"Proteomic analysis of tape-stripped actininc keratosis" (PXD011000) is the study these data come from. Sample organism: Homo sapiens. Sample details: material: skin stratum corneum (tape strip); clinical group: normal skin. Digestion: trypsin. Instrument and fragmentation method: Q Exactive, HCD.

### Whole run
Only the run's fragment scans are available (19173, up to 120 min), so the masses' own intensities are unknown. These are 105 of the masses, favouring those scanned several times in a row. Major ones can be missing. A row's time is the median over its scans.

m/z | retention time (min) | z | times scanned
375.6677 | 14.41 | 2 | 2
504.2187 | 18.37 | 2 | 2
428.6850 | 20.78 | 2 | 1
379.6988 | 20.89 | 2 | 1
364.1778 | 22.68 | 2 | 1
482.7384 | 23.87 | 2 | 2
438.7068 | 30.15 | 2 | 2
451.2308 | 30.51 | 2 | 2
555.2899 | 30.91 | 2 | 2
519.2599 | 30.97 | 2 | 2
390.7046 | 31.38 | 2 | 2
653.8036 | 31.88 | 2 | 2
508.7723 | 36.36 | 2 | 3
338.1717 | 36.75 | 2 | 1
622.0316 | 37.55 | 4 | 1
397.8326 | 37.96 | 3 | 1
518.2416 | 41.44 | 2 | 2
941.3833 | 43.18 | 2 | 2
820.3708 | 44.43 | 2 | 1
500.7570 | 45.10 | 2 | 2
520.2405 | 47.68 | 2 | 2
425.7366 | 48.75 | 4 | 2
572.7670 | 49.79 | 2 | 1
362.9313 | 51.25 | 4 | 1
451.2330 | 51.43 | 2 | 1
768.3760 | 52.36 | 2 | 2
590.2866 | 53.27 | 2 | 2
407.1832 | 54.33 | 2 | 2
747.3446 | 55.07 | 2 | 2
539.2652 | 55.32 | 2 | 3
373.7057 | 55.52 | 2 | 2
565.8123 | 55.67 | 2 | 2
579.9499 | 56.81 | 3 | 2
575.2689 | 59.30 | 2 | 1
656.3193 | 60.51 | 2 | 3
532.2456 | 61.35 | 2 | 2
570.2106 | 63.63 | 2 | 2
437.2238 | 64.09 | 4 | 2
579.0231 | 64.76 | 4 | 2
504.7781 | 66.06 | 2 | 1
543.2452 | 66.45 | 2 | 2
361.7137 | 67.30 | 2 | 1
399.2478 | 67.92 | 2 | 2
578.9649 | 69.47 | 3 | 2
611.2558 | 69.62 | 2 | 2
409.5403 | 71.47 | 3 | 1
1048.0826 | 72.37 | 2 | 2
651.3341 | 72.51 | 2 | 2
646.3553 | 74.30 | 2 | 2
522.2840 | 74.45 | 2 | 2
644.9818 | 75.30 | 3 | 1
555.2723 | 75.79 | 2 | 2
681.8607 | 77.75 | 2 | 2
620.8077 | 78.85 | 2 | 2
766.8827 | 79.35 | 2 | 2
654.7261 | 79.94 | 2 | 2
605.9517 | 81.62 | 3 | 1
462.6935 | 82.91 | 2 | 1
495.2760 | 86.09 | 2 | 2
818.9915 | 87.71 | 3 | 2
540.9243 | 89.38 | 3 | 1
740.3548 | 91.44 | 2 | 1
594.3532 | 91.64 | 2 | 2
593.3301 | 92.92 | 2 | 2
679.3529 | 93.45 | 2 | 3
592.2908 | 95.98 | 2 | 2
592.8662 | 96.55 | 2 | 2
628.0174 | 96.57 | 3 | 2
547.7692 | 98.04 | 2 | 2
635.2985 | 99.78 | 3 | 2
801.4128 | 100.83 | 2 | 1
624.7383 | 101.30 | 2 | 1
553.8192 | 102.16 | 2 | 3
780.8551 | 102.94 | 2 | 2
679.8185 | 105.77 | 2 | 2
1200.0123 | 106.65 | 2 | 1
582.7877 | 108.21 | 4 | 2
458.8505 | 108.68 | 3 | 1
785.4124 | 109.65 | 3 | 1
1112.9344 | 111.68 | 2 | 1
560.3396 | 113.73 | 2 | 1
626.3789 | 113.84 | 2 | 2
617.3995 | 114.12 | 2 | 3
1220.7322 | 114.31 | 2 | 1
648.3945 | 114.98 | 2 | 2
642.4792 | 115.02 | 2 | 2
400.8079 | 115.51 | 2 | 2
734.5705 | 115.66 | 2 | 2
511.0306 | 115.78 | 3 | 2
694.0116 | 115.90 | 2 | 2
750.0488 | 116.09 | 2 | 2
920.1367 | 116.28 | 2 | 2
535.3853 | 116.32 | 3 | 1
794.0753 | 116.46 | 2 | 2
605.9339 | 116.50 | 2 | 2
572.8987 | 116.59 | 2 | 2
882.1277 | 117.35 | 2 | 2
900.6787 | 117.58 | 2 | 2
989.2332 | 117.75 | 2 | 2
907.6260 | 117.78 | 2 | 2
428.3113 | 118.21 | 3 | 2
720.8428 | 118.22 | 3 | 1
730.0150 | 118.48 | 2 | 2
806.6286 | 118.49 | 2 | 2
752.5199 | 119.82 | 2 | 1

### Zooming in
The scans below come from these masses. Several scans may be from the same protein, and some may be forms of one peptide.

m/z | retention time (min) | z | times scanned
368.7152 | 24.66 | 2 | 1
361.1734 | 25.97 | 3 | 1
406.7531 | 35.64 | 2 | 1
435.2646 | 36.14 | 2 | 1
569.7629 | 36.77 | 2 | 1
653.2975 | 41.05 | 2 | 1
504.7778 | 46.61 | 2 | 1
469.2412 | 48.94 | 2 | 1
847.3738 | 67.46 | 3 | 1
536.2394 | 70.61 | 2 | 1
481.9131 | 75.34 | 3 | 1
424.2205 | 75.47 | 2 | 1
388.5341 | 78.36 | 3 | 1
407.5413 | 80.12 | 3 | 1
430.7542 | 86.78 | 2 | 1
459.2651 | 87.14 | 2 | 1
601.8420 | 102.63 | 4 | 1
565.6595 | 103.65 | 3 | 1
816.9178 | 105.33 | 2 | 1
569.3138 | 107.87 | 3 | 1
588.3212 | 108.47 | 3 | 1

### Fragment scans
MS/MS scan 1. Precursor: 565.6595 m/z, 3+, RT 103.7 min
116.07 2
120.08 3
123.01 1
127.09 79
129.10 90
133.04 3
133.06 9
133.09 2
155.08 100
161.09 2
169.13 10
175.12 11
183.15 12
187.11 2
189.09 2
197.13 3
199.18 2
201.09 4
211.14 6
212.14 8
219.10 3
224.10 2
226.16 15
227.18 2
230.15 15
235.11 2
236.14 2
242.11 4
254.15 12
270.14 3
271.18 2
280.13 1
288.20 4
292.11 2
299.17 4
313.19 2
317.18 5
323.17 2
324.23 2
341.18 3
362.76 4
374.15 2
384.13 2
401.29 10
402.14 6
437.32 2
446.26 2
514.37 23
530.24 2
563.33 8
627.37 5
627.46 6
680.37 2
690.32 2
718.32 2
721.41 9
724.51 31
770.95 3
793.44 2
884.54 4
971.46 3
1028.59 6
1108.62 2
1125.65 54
Ranking:
  GPVSTKPGSC[Carbamidomethyl]PIILIR	confident
Protein: Elafin (PI3, P19957)
Matched peaks:
155.08 → b_2
127.09 → a_2
1125.65 → y_10
724.51 → y_6
514.37 → y_4
230.15 → TK internal
226.16 → a_3
254.15 → b_3
183.15 → PI-CO internal
175.12 → y_1
169.13 → PV-CO internal
401.29 → y_3
721.41 → y_13++
563.33 → y_10++
212.14 → TK-H2O internal
627.46 → y_5
1028.59 → y_9
211.14 → PI internal
402.14 → PGSC[Carbamidomethyl] internal
317.18 → STK internal
627.37 → y_11++
362.76 → y_6++
299.17 → STK-H2O internal
884.54 → y_7
288.20 → y_2
242.11 → PGS internal
770.95 → y_14++
341.18 → b_4
197.13 → PV internal
133.04 → imm C(cam)
971.46 → b_10
324.23 → PII internal
271.18 → y_2-NH3
323.17 → b_4-H2O
227.18 → II internal
199.18 → II-CO internal
236.14 → b_3-H2O
189.09 → ST internal
161.09 → ST-CO internal
224.10 → PGS-H2O internal
437.32 → PIIL internal
187.11 → VS internal
1108.62 → y_10-NH3
313.19 → a_4

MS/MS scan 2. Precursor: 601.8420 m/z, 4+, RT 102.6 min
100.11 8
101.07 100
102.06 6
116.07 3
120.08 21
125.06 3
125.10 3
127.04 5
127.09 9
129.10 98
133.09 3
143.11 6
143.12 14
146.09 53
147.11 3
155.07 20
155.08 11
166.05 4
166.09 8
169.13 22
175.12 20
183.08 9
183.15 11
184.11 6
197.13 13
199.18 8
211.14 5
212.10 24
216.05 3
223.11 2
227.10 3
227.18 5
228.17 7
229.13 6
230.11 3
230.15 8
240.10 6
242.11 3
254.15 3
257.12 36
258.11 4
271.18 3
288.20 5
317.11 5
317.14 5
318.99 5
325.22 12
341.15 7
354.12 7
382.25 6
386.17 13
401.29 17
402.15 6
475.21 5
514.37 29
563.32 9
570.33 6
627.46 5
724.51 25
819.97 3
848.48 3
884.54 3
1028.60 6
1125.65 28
Compared with scan 1, the neutral mass is about 709.38 Da heavier. Shared peaks include scan 1's y_3, y_4, y_5, y_6, y_7, y_9, y_10 and y_10++.
Ranking:
  [Carbamidomethyl]-AQEPVKGPVSTKPGSC[Carbamidomethyl]PIILIR	likely
Protein: Elafin (PI3, P19957), if the peptide is right
Matched peaks:
101.07 → a_1
257.12 → b_2
514.37 → y_4
1125.65 → y_10
724.51 → y_6
175.12 → y_1
401.29 → y_3
386.17 → b_3
325.22 → PVK internal
563.32 → y_10++
102.06 → imm E
229.13 → a_2
402.15 → PGSC[Carbamidomethyl] internal
382.25 → PVKG internal
240.10 → b_2-NH3
1028.60 → y_9
288.20 → y_2
627.46 → y_5
884.54 → y_7
254.15 → GPV internal
271.18 → y_2-NH3
242.11 → PGS internal

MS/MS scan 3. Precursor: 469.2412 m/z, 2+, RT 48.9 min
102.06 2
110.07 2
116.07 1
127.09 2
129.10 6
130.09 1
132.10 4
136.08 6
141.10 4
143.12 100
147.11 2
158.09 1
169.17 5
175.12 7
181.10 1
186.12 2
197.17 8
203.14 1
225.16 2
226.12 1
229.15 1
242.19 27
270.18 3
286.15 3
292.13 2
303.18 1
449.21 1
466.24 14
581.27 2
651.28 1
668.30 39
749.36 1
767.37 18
Ranking:
  [Carbamidomethyl]-IVSDYQR	probable
Protein: Carboxypeptidase A4 (CPA4, Q9UI42)
Matched peaks:
143.12 → a_1
668.30 → y_5
242.19 → a_2
767.37 → y_6
466.24 → y_3
175.12 → y_1
136.08 → imm Y
270.18 → b_2
286.15 → y_2-NH3
581.27 → y_4
292.13 → YQ internal
449.21 → y_3-NH3
651.28 → y_5-NH3
158.09 → y_1-NH3
303.18 → y_2
749.36 → y_6-H2O

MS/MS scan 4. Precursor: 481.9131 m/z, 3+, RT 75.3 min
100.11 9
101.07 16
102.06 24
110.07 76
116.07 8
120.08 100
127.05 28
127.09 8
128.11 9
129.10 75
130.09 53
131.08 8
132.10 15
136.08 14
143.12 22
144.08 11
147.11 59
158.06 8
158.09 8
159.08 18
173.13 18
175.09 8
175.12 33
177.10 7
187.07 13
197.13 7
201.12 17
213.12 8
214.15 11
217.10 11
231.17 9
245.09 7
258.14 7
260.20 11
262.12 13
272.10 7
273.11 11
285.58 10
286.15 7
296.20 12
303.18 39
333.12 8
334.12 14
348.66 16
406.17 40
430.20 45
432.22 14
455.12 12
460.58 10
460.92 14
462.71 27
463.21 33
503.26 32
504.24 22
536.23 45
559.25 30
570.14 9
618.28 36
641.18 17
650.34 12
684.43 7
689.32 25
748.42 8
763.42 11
Ranking:
  [Carbamidomethyl]-RTDEHDLM[Oxidation]LLK	likely
Protein: Kallikrein-10 (KLK10, O43240), if the peptide is right
Matched peaks:
110.07 → imm H
129.10 → y_1-H2O
147.11 → y_1
130.09 → y_1-NH3
536.23 → b_8++
430.20 → b_3
406.17 → b_6++
559.25 → b_4
462.71 → b_7++
102.06 → imm E
348.66 → b_5++
460.92 → parent-CH4SO+++ iso1
260.20 → y_2
460.58 → parent-CH4SO+++
158.09 → b_2++
748.42 → y_6
684.43 → y_6-CH4SO

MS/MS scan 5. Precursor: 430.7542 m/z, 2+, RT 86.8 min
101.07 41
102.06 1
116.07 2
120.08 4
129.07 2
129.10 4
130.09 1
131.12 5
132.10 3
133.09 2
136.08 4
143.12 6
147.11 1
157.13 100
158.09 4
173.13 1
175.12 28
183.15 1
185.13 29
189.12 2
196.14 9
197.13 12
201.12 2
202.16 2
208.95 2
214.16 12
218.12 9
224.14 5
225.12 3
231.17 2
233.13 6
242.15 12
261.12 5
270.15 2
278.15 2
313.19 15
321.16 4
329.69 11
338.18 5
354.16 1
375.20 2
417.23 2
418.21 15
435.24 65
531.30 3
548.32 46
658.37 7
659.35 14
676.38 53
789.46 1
Ranking:
  ALQLPYR	confident
Protein: Kallikrein-10 (KLK10, O43240)
Matched peaks:
157.13 → a_2
435.24 → y_3
676.38 → y_5
548.32 → y_4
101.07 → imm Q
185.13 → b_2
175.12 → y_1
418.21 → y_3-NH3
313.19 → b_3
659.35 → y_5-NH3
214.16 → LQ-CO internal
242.15 → LQ internal
233.13 → PY-CO internal
338.18 → y_2
261.12 → PY internal
136.08 → imm Y
158.09 → y_1-NH3
321.16 → y_2-NH3
531.30 → y_4-NH3
417.23 → y_3-H2O
789.46 → y_6

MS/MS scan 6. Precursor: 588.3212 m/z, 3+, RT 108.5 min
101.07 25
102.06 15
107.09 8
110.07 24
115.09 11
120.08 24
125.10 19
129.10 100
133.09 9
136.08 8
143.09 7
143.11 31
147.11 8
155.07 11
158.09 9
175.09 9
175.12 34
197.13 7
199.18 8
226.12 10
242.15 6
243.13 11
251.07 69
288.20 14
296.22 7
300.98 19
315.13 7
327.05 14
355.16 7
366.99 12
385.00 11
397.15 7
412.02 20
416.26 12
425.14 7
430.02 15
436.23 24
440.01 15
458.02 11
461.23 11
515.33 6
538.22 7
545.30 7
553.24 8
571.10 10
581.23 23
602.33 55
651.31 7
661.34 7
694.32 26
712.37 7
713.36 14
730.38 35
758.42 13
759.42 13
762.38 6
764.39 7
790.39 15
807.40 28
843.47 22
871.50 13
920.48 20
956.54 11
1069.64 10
Ranking:
  [Carbamidomethyl]-VGDDHLLLLQGEQLR	possible
  VGDDH[Carbamidomethyl]LLLLQGEQLR	unlikely
Positional isomers that this scan does not fully resolve.
Protein: Kallikrein-10 (KLK10, O43240), if the peptide is right
Matched peaks, assuming the first:
129.10 → a_1
602.33 → y_5
730.38 → y_6
175.12 → y_1
807.40 → b_7
694.32 → b_6
101.07 → imm Q
110.07 → imm H
581.23 → b_5
843.47 → y_7
920.48 → b_8
102.06 → imm E
713.36 → y_6-NH3
288.20 → y_2
416.26 → y_3
1069.64 → y_9
158.09 → y_1-NH3
553.24 → a_5
315.13 → QGE internal
425.14 → GDDH internal
545.30 → y_4
712.37 → y_6-H2O
242.15 → LQ internal

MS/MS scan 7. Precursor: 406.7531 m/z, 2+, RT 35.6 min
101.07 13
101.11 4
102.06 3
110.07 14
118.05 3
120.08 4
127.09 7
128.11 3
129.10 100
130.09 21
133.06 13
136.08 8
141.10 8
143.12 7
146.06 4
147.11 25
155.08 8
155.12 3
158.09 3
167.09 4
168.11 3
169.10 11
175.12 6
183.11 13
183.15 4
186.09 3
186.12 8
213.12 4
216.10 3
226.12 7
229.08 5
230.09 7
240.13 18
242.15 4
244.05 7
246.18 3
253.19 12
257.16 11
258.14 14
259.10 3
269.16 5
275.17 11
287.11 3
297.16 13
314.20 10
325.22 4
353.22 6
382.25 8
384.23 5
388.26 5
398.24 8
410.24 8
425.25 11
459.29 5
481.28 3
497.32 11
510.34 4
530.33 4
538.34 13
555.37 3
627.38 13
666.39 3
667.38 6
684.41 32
Ranking:
  KGPAAIQK	confident
Protein: Keratin, type I cytoskeletal 9 (KRT9, P35527) (or a close relative)
Matched peaks:
129.10 → y_1-H2O
684.41 → y_7
147.11 → y_1
130.09 → y_1-NH3
240.13 → PAA internal
258.14 → y_2-NH3
627.38 → y_6
538.34 → b_6
101.07 → imm Q
297.16 → GPAA internal
275.17 → y_2
425.25 → b_5
257.16 → y_2-H2O
169.10 → b_2-NH3
314.20 → y_6++
398.24 → parent-NH3++
186.12 → b_2
226.12 → GPA internal
353.22 → PAAI internal
667.38 → y_7-NH3
459.29 → y_4
388.26 → y_3
101.11 → a_1
530.33 → y_5
510.34 → a_6
666.39 → b_7
168.11 → b_2-H2O

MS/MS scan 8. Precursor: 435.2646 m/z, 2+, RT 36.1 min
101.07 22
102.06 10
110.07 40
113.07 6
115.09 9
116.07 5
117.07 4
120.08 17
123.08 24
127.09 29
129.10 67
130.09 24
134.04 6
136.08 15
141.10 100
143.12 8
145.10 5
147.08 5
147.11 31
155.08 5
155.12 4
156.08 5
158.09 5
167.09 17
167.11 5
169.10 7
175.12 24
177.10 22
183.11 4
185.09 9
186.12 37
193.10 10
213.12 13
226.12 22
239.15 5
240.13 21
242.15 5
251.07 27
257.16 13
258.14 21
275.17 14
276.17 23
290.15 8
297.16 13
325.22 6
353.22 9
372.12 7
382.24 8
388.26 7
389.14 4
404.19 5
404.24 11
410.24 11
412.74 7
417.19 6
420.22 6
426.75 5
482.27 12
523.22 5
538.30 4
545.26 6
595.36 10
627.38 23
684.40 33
Against scan 7, the neutral mass is about 57.02 Da heavier. Shared peaks include scan 7's y_1, y_2, y_3, y_6 and y_7. Moved by the same mass: that scan's b_5 to 482.27, b_6 to 595.36.
Ranking:
  [Carbamidomethyl]-KGPAAIQK	probable
  K[Carbamidomethyl]GPAAIQK	unlikely
Positional isomers that this scan does not fully resolve.
Protein: Keratin, type I cytoskeletal 9 (KRT9, P35527) (or a close relative)
Matched peaks, assuming the first:
129.10 → y_1-H2O
186.12 → b_1
684.40 → y_7
147.11 → y_1
130.09 → y_1-NH3
627.38 → y_6
101.07 → imm Q
226.12 → b_2-NH3
258.14 → y_2-NH3
240.13 → PAA internal
275.17 → y_2
257.16 → y_2-H2O
297.16 → GPAA internal
482.27 → b_5
595.36 → b_6
353.22 → PAAI internal
388.26 → y_3
426.75 → parent-NH3++

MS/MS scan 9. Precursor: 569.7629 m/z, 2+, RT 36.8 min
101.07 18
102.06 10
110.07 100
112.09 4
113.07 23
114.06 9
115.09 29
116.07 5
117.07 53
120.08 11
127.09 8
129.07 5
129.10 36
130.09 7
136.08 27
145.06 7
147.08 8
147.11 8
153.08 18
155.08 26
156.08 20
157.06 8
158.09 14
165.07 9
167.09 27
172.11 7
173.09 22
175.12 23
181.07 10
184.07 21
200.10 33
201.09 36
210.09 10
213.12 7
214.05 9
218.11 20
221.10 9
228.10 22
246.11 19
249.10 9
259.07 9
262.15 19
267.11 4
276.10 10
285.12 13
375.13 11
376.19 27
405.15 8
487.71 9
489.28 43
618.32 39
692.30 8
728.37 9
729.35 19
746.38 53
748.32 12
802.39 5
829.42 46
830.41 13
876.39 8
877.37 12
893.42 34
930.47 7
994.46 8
Ranking:
  [Carbamidomethyl]-STM[Oxidation]QELNSR	probable
Protein: Keratin, type I cytoskeletal 9 (KRT9, P35527) (or a close relative)
Matched peaks:
117.07 → a_1
746.38 → y_6
829.42 → y_7-CH4SO
489.28 → y_4
618.32 → y_5
893.42 → y_7
376.19 → y_3
175.12 → y_1
228.10 → b_2-H2O
218.11 → a_2
246.11 → b_2
262.15 → y_2
729.35 → y_6-NH3
101.07 → imm Q
158.09 → y_1-NH3
877.37 → b_7
375.13 → b_3-H2O
102.06 → imm E
728.37 → y_6-H2O
876.39 → y_7-NH3
994.46 → y_8
145.06 → b_1
930.47 → y_8-CH4SO
112.09 → imm R-NH3

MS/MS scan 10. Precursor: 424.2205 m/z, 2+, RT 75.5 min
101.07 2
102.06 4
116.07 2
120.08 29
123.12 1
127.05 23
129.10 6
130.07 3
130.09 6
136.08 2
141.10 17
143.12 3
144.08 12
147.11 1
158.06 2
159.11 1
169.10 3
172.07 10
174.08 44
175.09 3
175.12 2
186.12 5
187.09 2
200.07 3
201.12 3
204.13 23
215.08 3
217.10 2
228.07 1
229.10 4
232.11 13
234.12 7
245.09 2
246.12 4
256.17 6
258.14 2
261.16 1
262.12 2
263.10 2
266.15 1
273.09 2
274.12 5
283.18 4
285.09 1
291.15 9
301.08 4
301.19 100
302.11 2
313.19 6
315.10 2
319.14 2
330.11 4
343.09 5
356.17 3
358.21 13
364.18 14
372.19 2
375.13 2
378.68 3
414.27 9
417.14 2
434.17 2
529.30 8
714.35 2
Ranking:
  [Carbamidomethyl]-NFDIGPK	possible
  [Carbamidomethyl]-NFDIPGK	unlikely
The peaks leave doubt about the order of one residue pair.
Protein: Collagen alpha-1(XXI) chain (COL21A1, Q96P44), if the peptide is right
Matched peaks, assuming the first:
301.19 → y_3
120.08 → imm F
144.08 → a_1
172.07 → b_1
414.27 → y_4
291.15 → a_2
529.30 → y_5
130.09 → y_1-NH3
129.10 → y_1-H2O
283.18 → y_3-H2O
417.14 → b_3-NH3
302.11 → b_2-NH3
434.17 → b_3
319.14 → b_2
263.10 → FD internal
147.11 → y_1

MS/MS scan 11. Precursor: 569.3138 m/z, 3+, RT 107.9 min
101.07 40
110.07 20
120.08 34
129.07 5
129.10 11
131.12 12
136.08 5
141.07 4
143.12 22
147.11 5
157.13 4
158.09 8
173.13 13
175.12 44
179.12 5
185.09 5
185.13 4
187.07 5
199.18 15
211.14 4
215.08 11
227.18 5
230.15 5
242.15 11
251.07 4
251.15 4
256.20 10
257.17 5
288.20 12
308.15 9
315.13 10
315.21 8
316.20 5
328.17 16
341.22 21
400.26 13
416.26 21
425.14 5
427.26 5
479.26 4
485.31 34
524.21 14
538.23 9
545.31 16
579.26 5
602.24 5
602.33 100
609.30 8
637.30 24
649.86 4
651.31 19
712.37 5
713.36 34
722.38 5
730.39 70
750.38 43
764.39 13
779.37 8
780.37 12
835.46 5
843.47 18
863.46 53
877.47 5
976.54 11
Ranking:
  VGDDHLLLLQGEQLR	confident
Protein: Kallikrein-10 (KLK10, O43240)
Matched peaks:
602.33 → y_5
730.39 → y_6
863.46 → b_8
175.12 → y_1
750.38 → b_7
101.07 → imm Q
713.36 → y_6-NH3
637.30 → b_6
416.26 → y_3
110.07 → imm H
843.47 → y_7
545.31 → y_4
199.18 → LL-CO internal
524.21 → b_5
288.20 → y_2
129.10 → a_2
242.15 → LQ internal
976.54 → b_9
315.13 → QGE internal
609.30 → a_6
158.09 → y_1-NH3
227.18 → LL internal
835.46 → a_8
722.38 → a_7
187.07 → GE internal
251.15 → HL internal
479.26 → DHLL internal

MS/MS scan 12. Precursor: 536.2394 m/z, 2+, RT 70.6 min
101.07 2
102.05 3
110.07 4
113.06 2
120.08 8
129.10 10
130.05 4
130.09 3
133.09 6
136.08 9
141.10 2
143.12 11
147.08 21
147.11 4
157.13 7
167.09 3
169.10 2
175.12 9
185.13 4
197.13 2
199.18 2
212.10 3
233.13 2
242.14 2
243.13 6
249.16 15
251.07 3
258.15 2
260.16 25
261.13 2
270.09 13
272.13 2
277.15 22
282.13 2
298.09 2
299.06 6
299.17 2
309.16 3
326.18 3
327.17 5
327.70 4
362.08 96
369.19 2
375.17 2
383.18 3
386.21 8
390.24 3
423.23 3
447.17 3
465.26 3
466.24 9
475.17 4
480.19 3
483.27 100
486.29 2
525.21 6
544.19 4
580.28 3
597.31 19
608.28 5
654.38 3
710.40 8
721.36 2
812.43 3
Ranking:
  C[Pyro-carbamidomethyl]AM[Oxidation]LNPPNR	likely
Protein: Elafin (PI3, P19957), if the peptide is right
Matched peaks:
483.27 → y_4
362.08 → b_3
597.31 → y_5
175.12 → y_1
466.24 → y_4-NH3
710.40 → y_6
386.21 → y_3
525.21 → b_5-CH4SO
475.17 → b_4
447.17 → a_4
580.28 → y_5-NH3
465.26 → y_4-H2O
309.16 → NPP internal
212.10 → NP internal
272.13 → y_2-NH3
375.17 → M[Oxidation]LN internal
298.09 → b_3-CH4SO
242.14 → y_4++
233.13 → M[Oxidation]L-CO internal
369.19 → y_3-NH3
261.13 → M[Oxidation]L internal

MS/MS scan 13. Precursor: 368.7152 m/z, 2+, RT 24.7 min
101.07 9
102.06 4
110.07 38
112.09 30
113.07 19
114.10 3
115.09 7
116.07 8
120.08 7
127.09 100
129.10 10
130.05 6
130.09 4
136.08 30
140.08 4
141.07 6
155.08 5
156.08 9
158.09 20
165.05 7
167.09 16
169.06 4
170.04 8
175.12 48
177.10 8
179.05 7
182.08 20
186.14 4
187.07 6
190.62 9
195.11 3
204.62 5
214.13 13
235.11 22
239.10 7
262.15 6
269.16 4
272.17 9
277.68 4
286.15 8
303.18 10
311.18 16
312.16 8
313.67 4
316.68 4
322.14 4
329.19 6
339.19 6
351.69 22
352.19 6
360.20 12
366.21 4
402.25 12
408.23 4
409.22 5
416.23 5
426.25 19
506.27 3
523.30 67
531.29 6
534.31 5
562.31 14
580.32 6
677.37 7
Ranking:
  RPGPGPR	likely
  RGPPGPR	unlikely
The peaks leave doubt about the order of one residue pair.
Protein: Probable G-protein coupled receptor 153 (GPR153, Q6NV75), if the peptide is right
Matched peaks, assuming the first:
175.12 → y_1
112.09 → imm R-NH3
158.09 → y_1-NH3
426.25 → y_4
311.18 → b_3
562.31 → b_6
360.20 → parent-NH3++
272.17 → y_2
312.16 → y_3-NH3
580.32 → y_6
329.19 → y_3
204.62 → b_4++
409.22 → y_4-NH3
534.31 → a_6
408.23 → b_4

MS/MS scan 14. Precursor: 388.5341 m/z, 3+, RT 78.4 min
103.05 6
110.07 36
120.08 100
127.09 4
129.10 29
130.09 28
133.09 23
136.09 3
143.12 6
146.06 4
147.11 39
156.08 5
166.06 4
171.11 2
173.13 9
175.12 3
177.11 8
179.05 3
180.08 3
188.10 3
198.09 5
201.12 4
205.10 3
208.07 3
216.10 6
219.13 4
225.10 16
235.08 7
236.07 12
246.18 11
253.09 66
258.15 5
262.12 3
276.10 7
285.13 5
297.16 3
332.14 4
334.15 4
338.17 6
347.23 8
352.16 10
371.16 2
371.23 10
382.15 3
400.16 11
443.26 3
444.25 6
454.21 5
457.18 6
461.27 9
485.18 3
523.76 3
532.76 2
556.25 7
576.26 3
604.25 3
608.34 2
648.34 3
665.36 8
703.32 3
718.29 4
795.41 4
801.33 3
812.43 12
Ranking:
  VDHFGFNTVK	confident
Protein: Lysosomal Pro-X carboxypeptidase (PRCP, P42785)
Matched peaks:
120.08 → imm F
253.09 → DH internal
147.11 → y_1
110.07 → imm H
129.10 → y_1-H2O
130.09 → y_1-NH3
225.10 → DH-CO internal
812.43 → y_7
246.18 → y_2
400.16 → DHF internal
352.16 → b_3
173.13 → TV-CO internal
461.27 → y_4
665.36 → y_6
347.23 → y_3
556.25 → b_5
457.18 → DHFG internal
444.25 → y_4-NH3
216.10 → NT internal
198.09 → NT-H2O internal
285.13 → HF internal
795.41 → y_7-NH3
201.12 → TV internal
334.15 → b_3-H2O
262.12 → FN internal
205.10 → FG internal
523.76 → y_9-H2O++
703.32 → b_6
443.26 → y_4-H2O
648.34 → y_6-NH3
188.10 → NT-CO internal
608.34 → y_5
532.76 → y_9++

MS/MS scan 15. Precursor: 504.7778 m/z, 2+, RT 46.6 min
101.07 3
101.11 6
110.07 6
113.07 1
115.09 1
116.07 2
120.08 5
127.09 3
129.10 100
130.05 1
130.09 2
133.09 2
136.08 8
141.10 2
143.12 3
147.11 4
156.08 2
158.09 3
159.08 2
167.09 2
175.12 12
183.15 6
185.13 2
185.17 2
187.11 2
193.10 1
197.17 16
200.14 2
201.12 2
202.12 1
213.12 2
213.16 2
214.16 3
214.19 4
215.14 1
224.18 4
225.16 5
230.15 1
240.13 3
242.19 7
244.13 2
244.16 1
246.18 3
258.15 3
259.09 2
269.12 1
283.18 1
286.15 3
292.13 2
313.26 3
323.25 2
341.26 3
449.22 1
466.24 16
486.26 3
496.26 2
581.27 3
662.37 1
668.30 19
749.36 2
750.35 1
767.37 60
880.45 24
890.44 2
Relative to scan 3, the neutral mass is about 71.07 Da heavier. The peaks in common include scan 3's y_1, y_3, y_4, y_5 and y_6. Shifted by that mass: scan 3's b_2 to 341.26 (b_3 here).
Ranking:
  KIVSDYQR	confident
Protein: Carboxypeptidase A4 (CPA4, Q9UI42)
Matched peaks:
767.37 → y_6
880.45 → y_7
668.30 → y_5
466.24 → y_3
175.12 → y_1
136.08 → imm Y
242.19 → b_2
101.11 → a_1
225.16 → b_2-NH3
224.18 → b_2-H2O
214.19 → a_2
101.07 → imm Q
581.27 → y_4
158.09 → y_1-NH3
313.26 → a_3
341.26 → b_3
286.15 → y_2-NH3
185.17 → IV-CO internal
292.13 → YQ internal
496.26 → parent-NH3++
323.25 → b_3-H2O
749.36 → y_6-H2O
187.11 → VS internal
213.16 → IV internal
750.35 → y_6-NH3
449.22 → y_3-NH3

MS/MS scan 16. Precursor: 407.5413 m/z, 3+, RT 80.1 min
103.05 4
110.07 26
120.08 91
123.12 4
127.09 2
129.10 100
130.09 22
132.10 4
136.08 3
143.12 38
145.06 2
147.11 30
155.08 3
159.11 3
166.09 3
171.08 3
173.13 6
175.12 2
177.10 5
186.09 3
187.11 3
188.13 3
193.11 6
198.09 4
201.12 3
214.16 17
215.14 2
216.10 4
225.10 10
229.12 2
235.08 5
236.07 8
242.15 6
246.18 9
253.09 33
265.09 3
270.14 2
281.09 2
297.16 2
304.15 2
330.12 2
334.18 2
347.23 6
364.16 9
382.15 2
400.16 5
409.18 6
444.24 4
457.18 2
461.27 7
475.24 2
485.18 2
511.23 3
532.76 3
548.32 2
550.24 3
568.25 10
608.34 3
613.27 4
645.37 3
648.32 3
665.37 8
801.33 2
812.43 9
Compared with scan 14, this peptide measures about 57.02 Da heavier. Recurring here: that scan's y_1, y_2, y_3, y_4, y_5, y_6, y_7 and y_9++. Shifted by that mass: scan 14's b_3 to 409.18, b_5 to 613.27.
Ranking:
  [Carbamidomethyl]-VDHFGFNTVK	probable
Protein: Lysosomal Pro-X carboxypeptidase (PRCP, P42785)
Matched peaks:
129.10 → a_1
120.08 → imm F
253.09 → DH internal
147.11 → y_1
110.07 → imm H
130.09 → y_1-NH3
225.10 → DH-CO internal
246.18 → y_2
812.43 → y_7
665.37 → y_6
461.27 → y_4
409.18 → b_3
347.23 → y_3
173.13 → TV-CO internal
400.16 → DHF internal
198.09 → NT-H2O internal
613.27 → b_5
444.24 → y_4-NH3
216.10 → NT internal
201.12 → TV internal
608.34 → y_5
532.76 → y_9++
475.24 → y_8++
457.18 → DHFG internal

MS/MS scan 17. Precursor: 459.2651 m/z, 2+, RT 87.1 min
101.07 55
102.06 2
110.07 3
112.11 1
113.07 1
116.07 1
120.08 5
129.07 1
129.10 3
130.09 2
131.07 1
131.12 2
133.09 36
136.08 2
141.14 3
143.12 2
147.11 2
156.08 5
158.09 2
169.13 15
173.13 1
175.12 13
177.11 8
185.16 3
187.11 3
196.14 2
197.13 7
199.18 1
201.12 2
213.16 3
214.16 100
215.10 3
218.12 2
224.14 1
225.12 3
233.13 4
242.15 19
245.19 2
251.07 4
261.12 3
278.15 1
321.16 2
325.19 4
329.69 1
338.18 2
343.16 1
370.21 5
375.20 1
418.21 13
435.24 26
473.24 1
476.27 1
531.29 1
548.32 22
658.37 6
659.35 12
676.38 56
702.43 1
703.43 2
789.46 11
Against scan 5, this peptide measures about 57.02 Da heavier. Shared peaks include scan 5's y_1, y_2, y_3, y_4, y_5 and y_6. Shifted by that mass: that scan's b_2 to 242.15, b_3 to 370.21.
Ranking:
  [Carbamidomethyl]-ALQLPYR	probable
Protein: Kallikrein-10 (KLK10, O43240)
Matched peaks:
214.16 → a_2
676.38 → y_5
101.07 → a_1
435.24 → y_3
548.32 → y_4
242.15 → b_2
175.12 → y_1
418.21 → y_3-NH3
659.35 → y_5-NH3
789.46 → y_6
370.21 → b_3
233.13 → PY-CO internal
261.12 → PY internal
321.16 → y_2-NH3
136.08 → imm Y
158.09 → y_1-NH3
338.18 → y_2
531.29 → y_4-NH3
129.07 → b_1
224.14 → b_2-H2O

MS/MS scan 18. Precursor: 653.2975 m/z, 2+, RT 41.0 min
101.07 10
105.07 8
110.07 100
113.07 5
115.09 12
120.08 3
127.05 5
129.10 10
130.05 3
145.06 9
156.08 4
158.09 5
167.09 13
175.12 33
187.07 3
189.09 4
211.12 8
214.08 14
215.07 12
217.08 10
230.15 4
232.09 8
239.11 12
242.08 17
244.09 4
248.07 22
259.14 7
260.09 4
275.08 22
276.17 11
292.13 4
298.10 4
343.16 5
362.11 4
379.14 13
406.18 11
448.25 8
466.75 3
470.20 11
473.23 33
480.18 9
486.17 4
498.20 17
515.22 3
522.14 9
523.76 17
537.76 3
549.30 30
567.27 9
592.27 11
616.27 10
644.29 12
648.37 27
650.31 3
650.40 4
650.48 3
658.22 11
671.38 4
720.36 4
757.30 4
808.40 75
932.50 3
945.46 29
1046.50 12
Ranking:
  [Carbamidomethyl]-DSTHC[Carbamidomethyl]VTTATR	probable
Protein: Secreted Ly-6/uPAR domain-containing protein 2 (SLURP2, P0DP57) (or a close relative)
Matched peaks:
110.07 → imm H
808.40 → y_7
175.12 → y_1
473.23 → y_8++
549.30 → y_5
945.46 → y_8
648.37 → y_6
498.20 → b_4
523.76 → y_9++
242.08 → b_2-H2O
644.29 → parent-H2O++
1046.50 → y_9
239.11 → TH internal
276.17 → y_2
470.20 → a_4
658.22 → b_5
145.06 → a_1
480.18 → b_4-H2O
567.27 → y_10++
448.25 → y_4
232.09 → a_2
211.12 → TH-CO internal
259.14 → y_2-NH3
158.09 → y_1-NH3
260.09 → b_2
757.30 → b_6
298.10 → HC[Carbamidomethyl] internal
189.09 → ST internal

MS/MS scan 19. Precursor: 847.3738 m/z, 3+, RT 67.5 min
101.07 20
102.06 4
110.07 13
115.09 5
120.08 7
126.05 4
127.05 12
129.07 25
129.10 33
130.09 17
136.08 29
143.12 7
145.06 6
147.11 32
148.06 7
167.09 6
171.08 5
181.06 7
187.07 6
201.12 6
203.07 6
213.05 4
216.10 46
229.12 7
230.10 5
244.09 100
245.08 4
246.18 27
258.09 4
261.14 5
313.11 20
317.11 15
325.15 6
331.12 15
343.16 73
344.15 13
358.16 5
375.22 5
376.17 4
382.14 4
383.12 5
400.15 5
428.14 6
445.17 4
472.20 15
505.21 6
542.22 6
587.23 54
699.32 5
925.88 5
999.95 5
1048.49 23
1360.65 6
Ranking:
  GASDNPC[Carbamidomethyl]SEVYHGPH[Carbamidomethyl]ANSEVEVK	unlikely
  GASDNPC[Carbamidomethyl]SEVYH[Carbamidomethyl]GPHANSEVEVK	unlikely
Positional isomers that this scan does not fully resolve.
Protein: Carboxypeptidase A4 (CPA4, Q9UI42), if the peptide is right
Matched peaks, assuming the first:
216.10 → b_3
129.10 → y_1-H2O
147.11 → y_1
136.08 → imm Y
246.18 → y_2
129.07 → b_2
1048.49 → y_18++
101.07 → a_2
313.11 → b_4-H2O
130.09 → y_1-NH3
331.12 → b_4
317.11 → SDN internal
110.07 → imm H
542.22 → b_6
428.14 → b_5-NH3
1360.65 → y_12
999.95 → y_17++
925.88 → b_17++
358.16 → EVE internal
375.22 → y_3
445.17 → b_5
102.06 → imm E

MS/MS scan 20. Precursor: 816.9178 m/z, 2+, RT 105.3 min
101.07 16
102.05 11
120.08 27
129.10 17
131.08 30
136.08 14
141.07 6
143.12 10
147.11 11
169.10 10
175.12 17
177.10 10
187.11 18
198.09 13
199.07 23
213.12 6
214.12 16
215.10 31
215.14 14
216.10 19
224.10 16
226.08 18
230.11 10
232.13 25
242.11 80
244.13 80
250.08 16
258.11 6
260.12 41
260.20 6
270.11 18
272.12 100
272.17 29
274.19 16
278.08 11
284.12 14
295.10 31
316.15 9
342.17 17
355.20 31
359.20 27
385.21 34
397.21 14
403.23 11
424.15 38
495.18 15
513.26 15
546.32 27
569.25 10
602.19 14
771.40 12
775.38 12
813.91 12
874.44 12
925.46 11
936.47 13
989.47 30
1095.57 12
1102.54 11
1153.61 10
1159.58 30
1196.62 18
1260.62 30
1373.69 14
Ranking:
  [Carbamidomethyl]-TTLTGLDVQDM[Oxidation]LPR	likely
Protein: Carbonic anhydrase 6 (CA6, P23280), if the peptide is right
Matched peaks:
242.11 → b_2-H2O
260.12 → b_2
385.21 → GLDV internal
355.20 → b_3-H2O
1159.58 → y_10
131.08 → a_1
989.47 → y_8
1260.62 → y_11
272.17 → y_2
232.13 → a_2
1196.62 → y_11-CH4SO
175.12 → y_1
101.07 → imm Q
513.26 → b_5-H2O
1373.69 → y_12
775.38 → y_6
1095.57 → y_10-CH4SO
874.44 → y_7
1102.54 → y_9
925.46 → y_8-CH4SO

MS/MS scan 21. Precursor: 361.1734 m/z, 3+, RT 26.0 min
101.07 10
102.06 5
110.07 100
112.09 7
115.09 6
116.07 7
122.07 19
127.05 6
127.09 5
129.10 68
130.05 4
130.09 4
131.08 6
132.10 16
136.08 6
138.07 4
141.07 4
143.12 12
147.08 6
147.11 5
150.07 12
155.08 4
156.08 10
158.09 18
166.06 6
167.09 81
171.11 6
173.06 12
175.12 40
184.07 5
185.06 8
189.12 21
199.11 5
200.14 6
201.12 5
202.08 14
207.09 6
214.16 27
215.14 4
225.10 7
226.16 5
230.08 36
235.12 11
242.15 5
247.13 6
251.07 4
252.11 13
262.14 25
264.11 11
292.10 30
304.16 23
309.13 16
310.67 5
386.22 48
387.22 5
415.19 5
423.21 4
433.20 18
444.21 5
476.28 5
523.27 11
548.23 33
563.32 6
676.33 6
Ranking:
  [Carbamidomethyl]-HGGPKDEER	possible
  H[Carbamidomethyl]GGPKDEER	possible
Positional isomers that this scan does not fully resolve.
Protein: Superoxide dismutase [Cu-Zn] (SOD1, P00441)
Matched peaks, assuming the first:
110.07 → imm H
167.09 → a_1
175.12 → y_1
548.23 → y_4
304.16 → y_2
433.20 → y_3
158.09 → y_1-NH3
309.13 → b_3
252.11 → b_2
112.09 → imm R-NH3
676.33 → y_5
102.06 → imm E
415.19 → y_3-H2O
444.21 → y_8++

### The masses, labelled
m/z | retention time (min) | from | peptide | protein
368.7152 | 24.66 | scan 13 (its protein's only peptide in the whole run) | RPGPGPR (uncertain) | GPR153, if the peptide is right (rests on one peptide)
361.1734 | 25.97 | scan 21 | [Carbamidomethyl]-HGGPKDEER (site uncertain) | SOD1
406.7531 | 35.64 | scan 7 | KGPAAIQK | KRT9 (or a close relative)
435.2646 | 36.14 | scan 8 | [Carbamidomethyl]-KGPAAIQK (site uncertain) | KRT9 (or a close relative)
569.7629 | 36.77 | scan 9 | [Carbamidomethyl]-STM[Oxidation]QELNSR | KRT9 (or a close relative)
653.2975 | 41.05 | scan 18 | [Carbamidomethyl]-DSTHC[Carbamidomethyl]VTTATR | SLURP2 (or a close relative)
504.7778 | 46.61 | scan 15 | KIVSDYQR | CPA4
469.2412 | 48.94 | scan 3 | [Carbamidomethyl]-IVSDYQR | CPA4
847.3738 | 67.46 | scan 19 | GASDNPC[Carbamidomethyl]SEVYHGPH[Carbamidomethyl]ANSEVEVK (only a guess) | CPA4, if the peptide is right
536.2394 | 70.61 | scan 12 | C[Pyro-carbamidomethyl]AM[Oxidation]LNPPNR (uncertain) | PI3, if the peptide is right
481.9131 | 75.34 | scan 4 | [Carbamidomethyl]-RTDEHDLM[Oxidation]LLK (uncertain) | KLK10, if the peptide is right
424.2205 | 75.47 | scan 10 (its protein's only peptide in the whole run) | [Carbamidomethyl]-NFDIGPK (uncertain) | COL21A1, if the peptide is right (rests on one peptide)
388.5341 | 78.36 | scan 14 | VDHFGFNTVK | PRCP
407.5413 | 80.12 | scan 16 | [Carbamidomethyl]-VDHFGFNTVK | PRCP
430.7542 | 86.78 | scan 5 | ALQLPYR | KLK10
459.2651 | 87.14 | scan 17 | [Carbamidomethyl]-ALQLPYR | KLK10
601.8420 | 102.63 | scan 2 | [Carbamidomethyl]-AQEPVKGPVSTKPGSC[Carbamidomethyl]PIILIR (uncertain) | PI3, if the peptide is right
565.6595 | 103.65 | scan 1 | GPVSTKPGSC[Carbamidomethyl]PIILIR | PI3
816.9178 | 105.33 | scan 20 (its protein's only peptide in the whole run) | [Carbamidomethyl]-TTLTGLDVQDM[Oxidation]LPR (uncertain) | CA6, if the peptide is right (rests on one peptide)
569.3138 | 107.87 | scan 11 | VGDDHLLLLQGEQLR | KLK10
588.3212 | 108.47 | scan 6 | [Carbamidomethyl]-VGDDHLLLLQGEQLR (uncertain) | KLK10, if the peptide is right

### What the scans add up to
- Scans 3 and 15: 2 peptides of Carboxypeptidase A4 (CPA4, Q9UI42). These scans cover residues 197-204 of its 421 residues. Scan 19 may belong here too.
- Scans 5, 11 and 17: 2 peptides of Kallikrein-10 (KLK10, O43240). These scans cover residues 96-110 and 155-161 of its 276 residues. Scans 4 and 6 may belong here too.
- Scans 7, 8 and 9: 2 peptides of Keratin, type I cytoskeletal 9 (KRT9, P35527). These scans cover residues 155-163 and 192-199 of its 623 residues.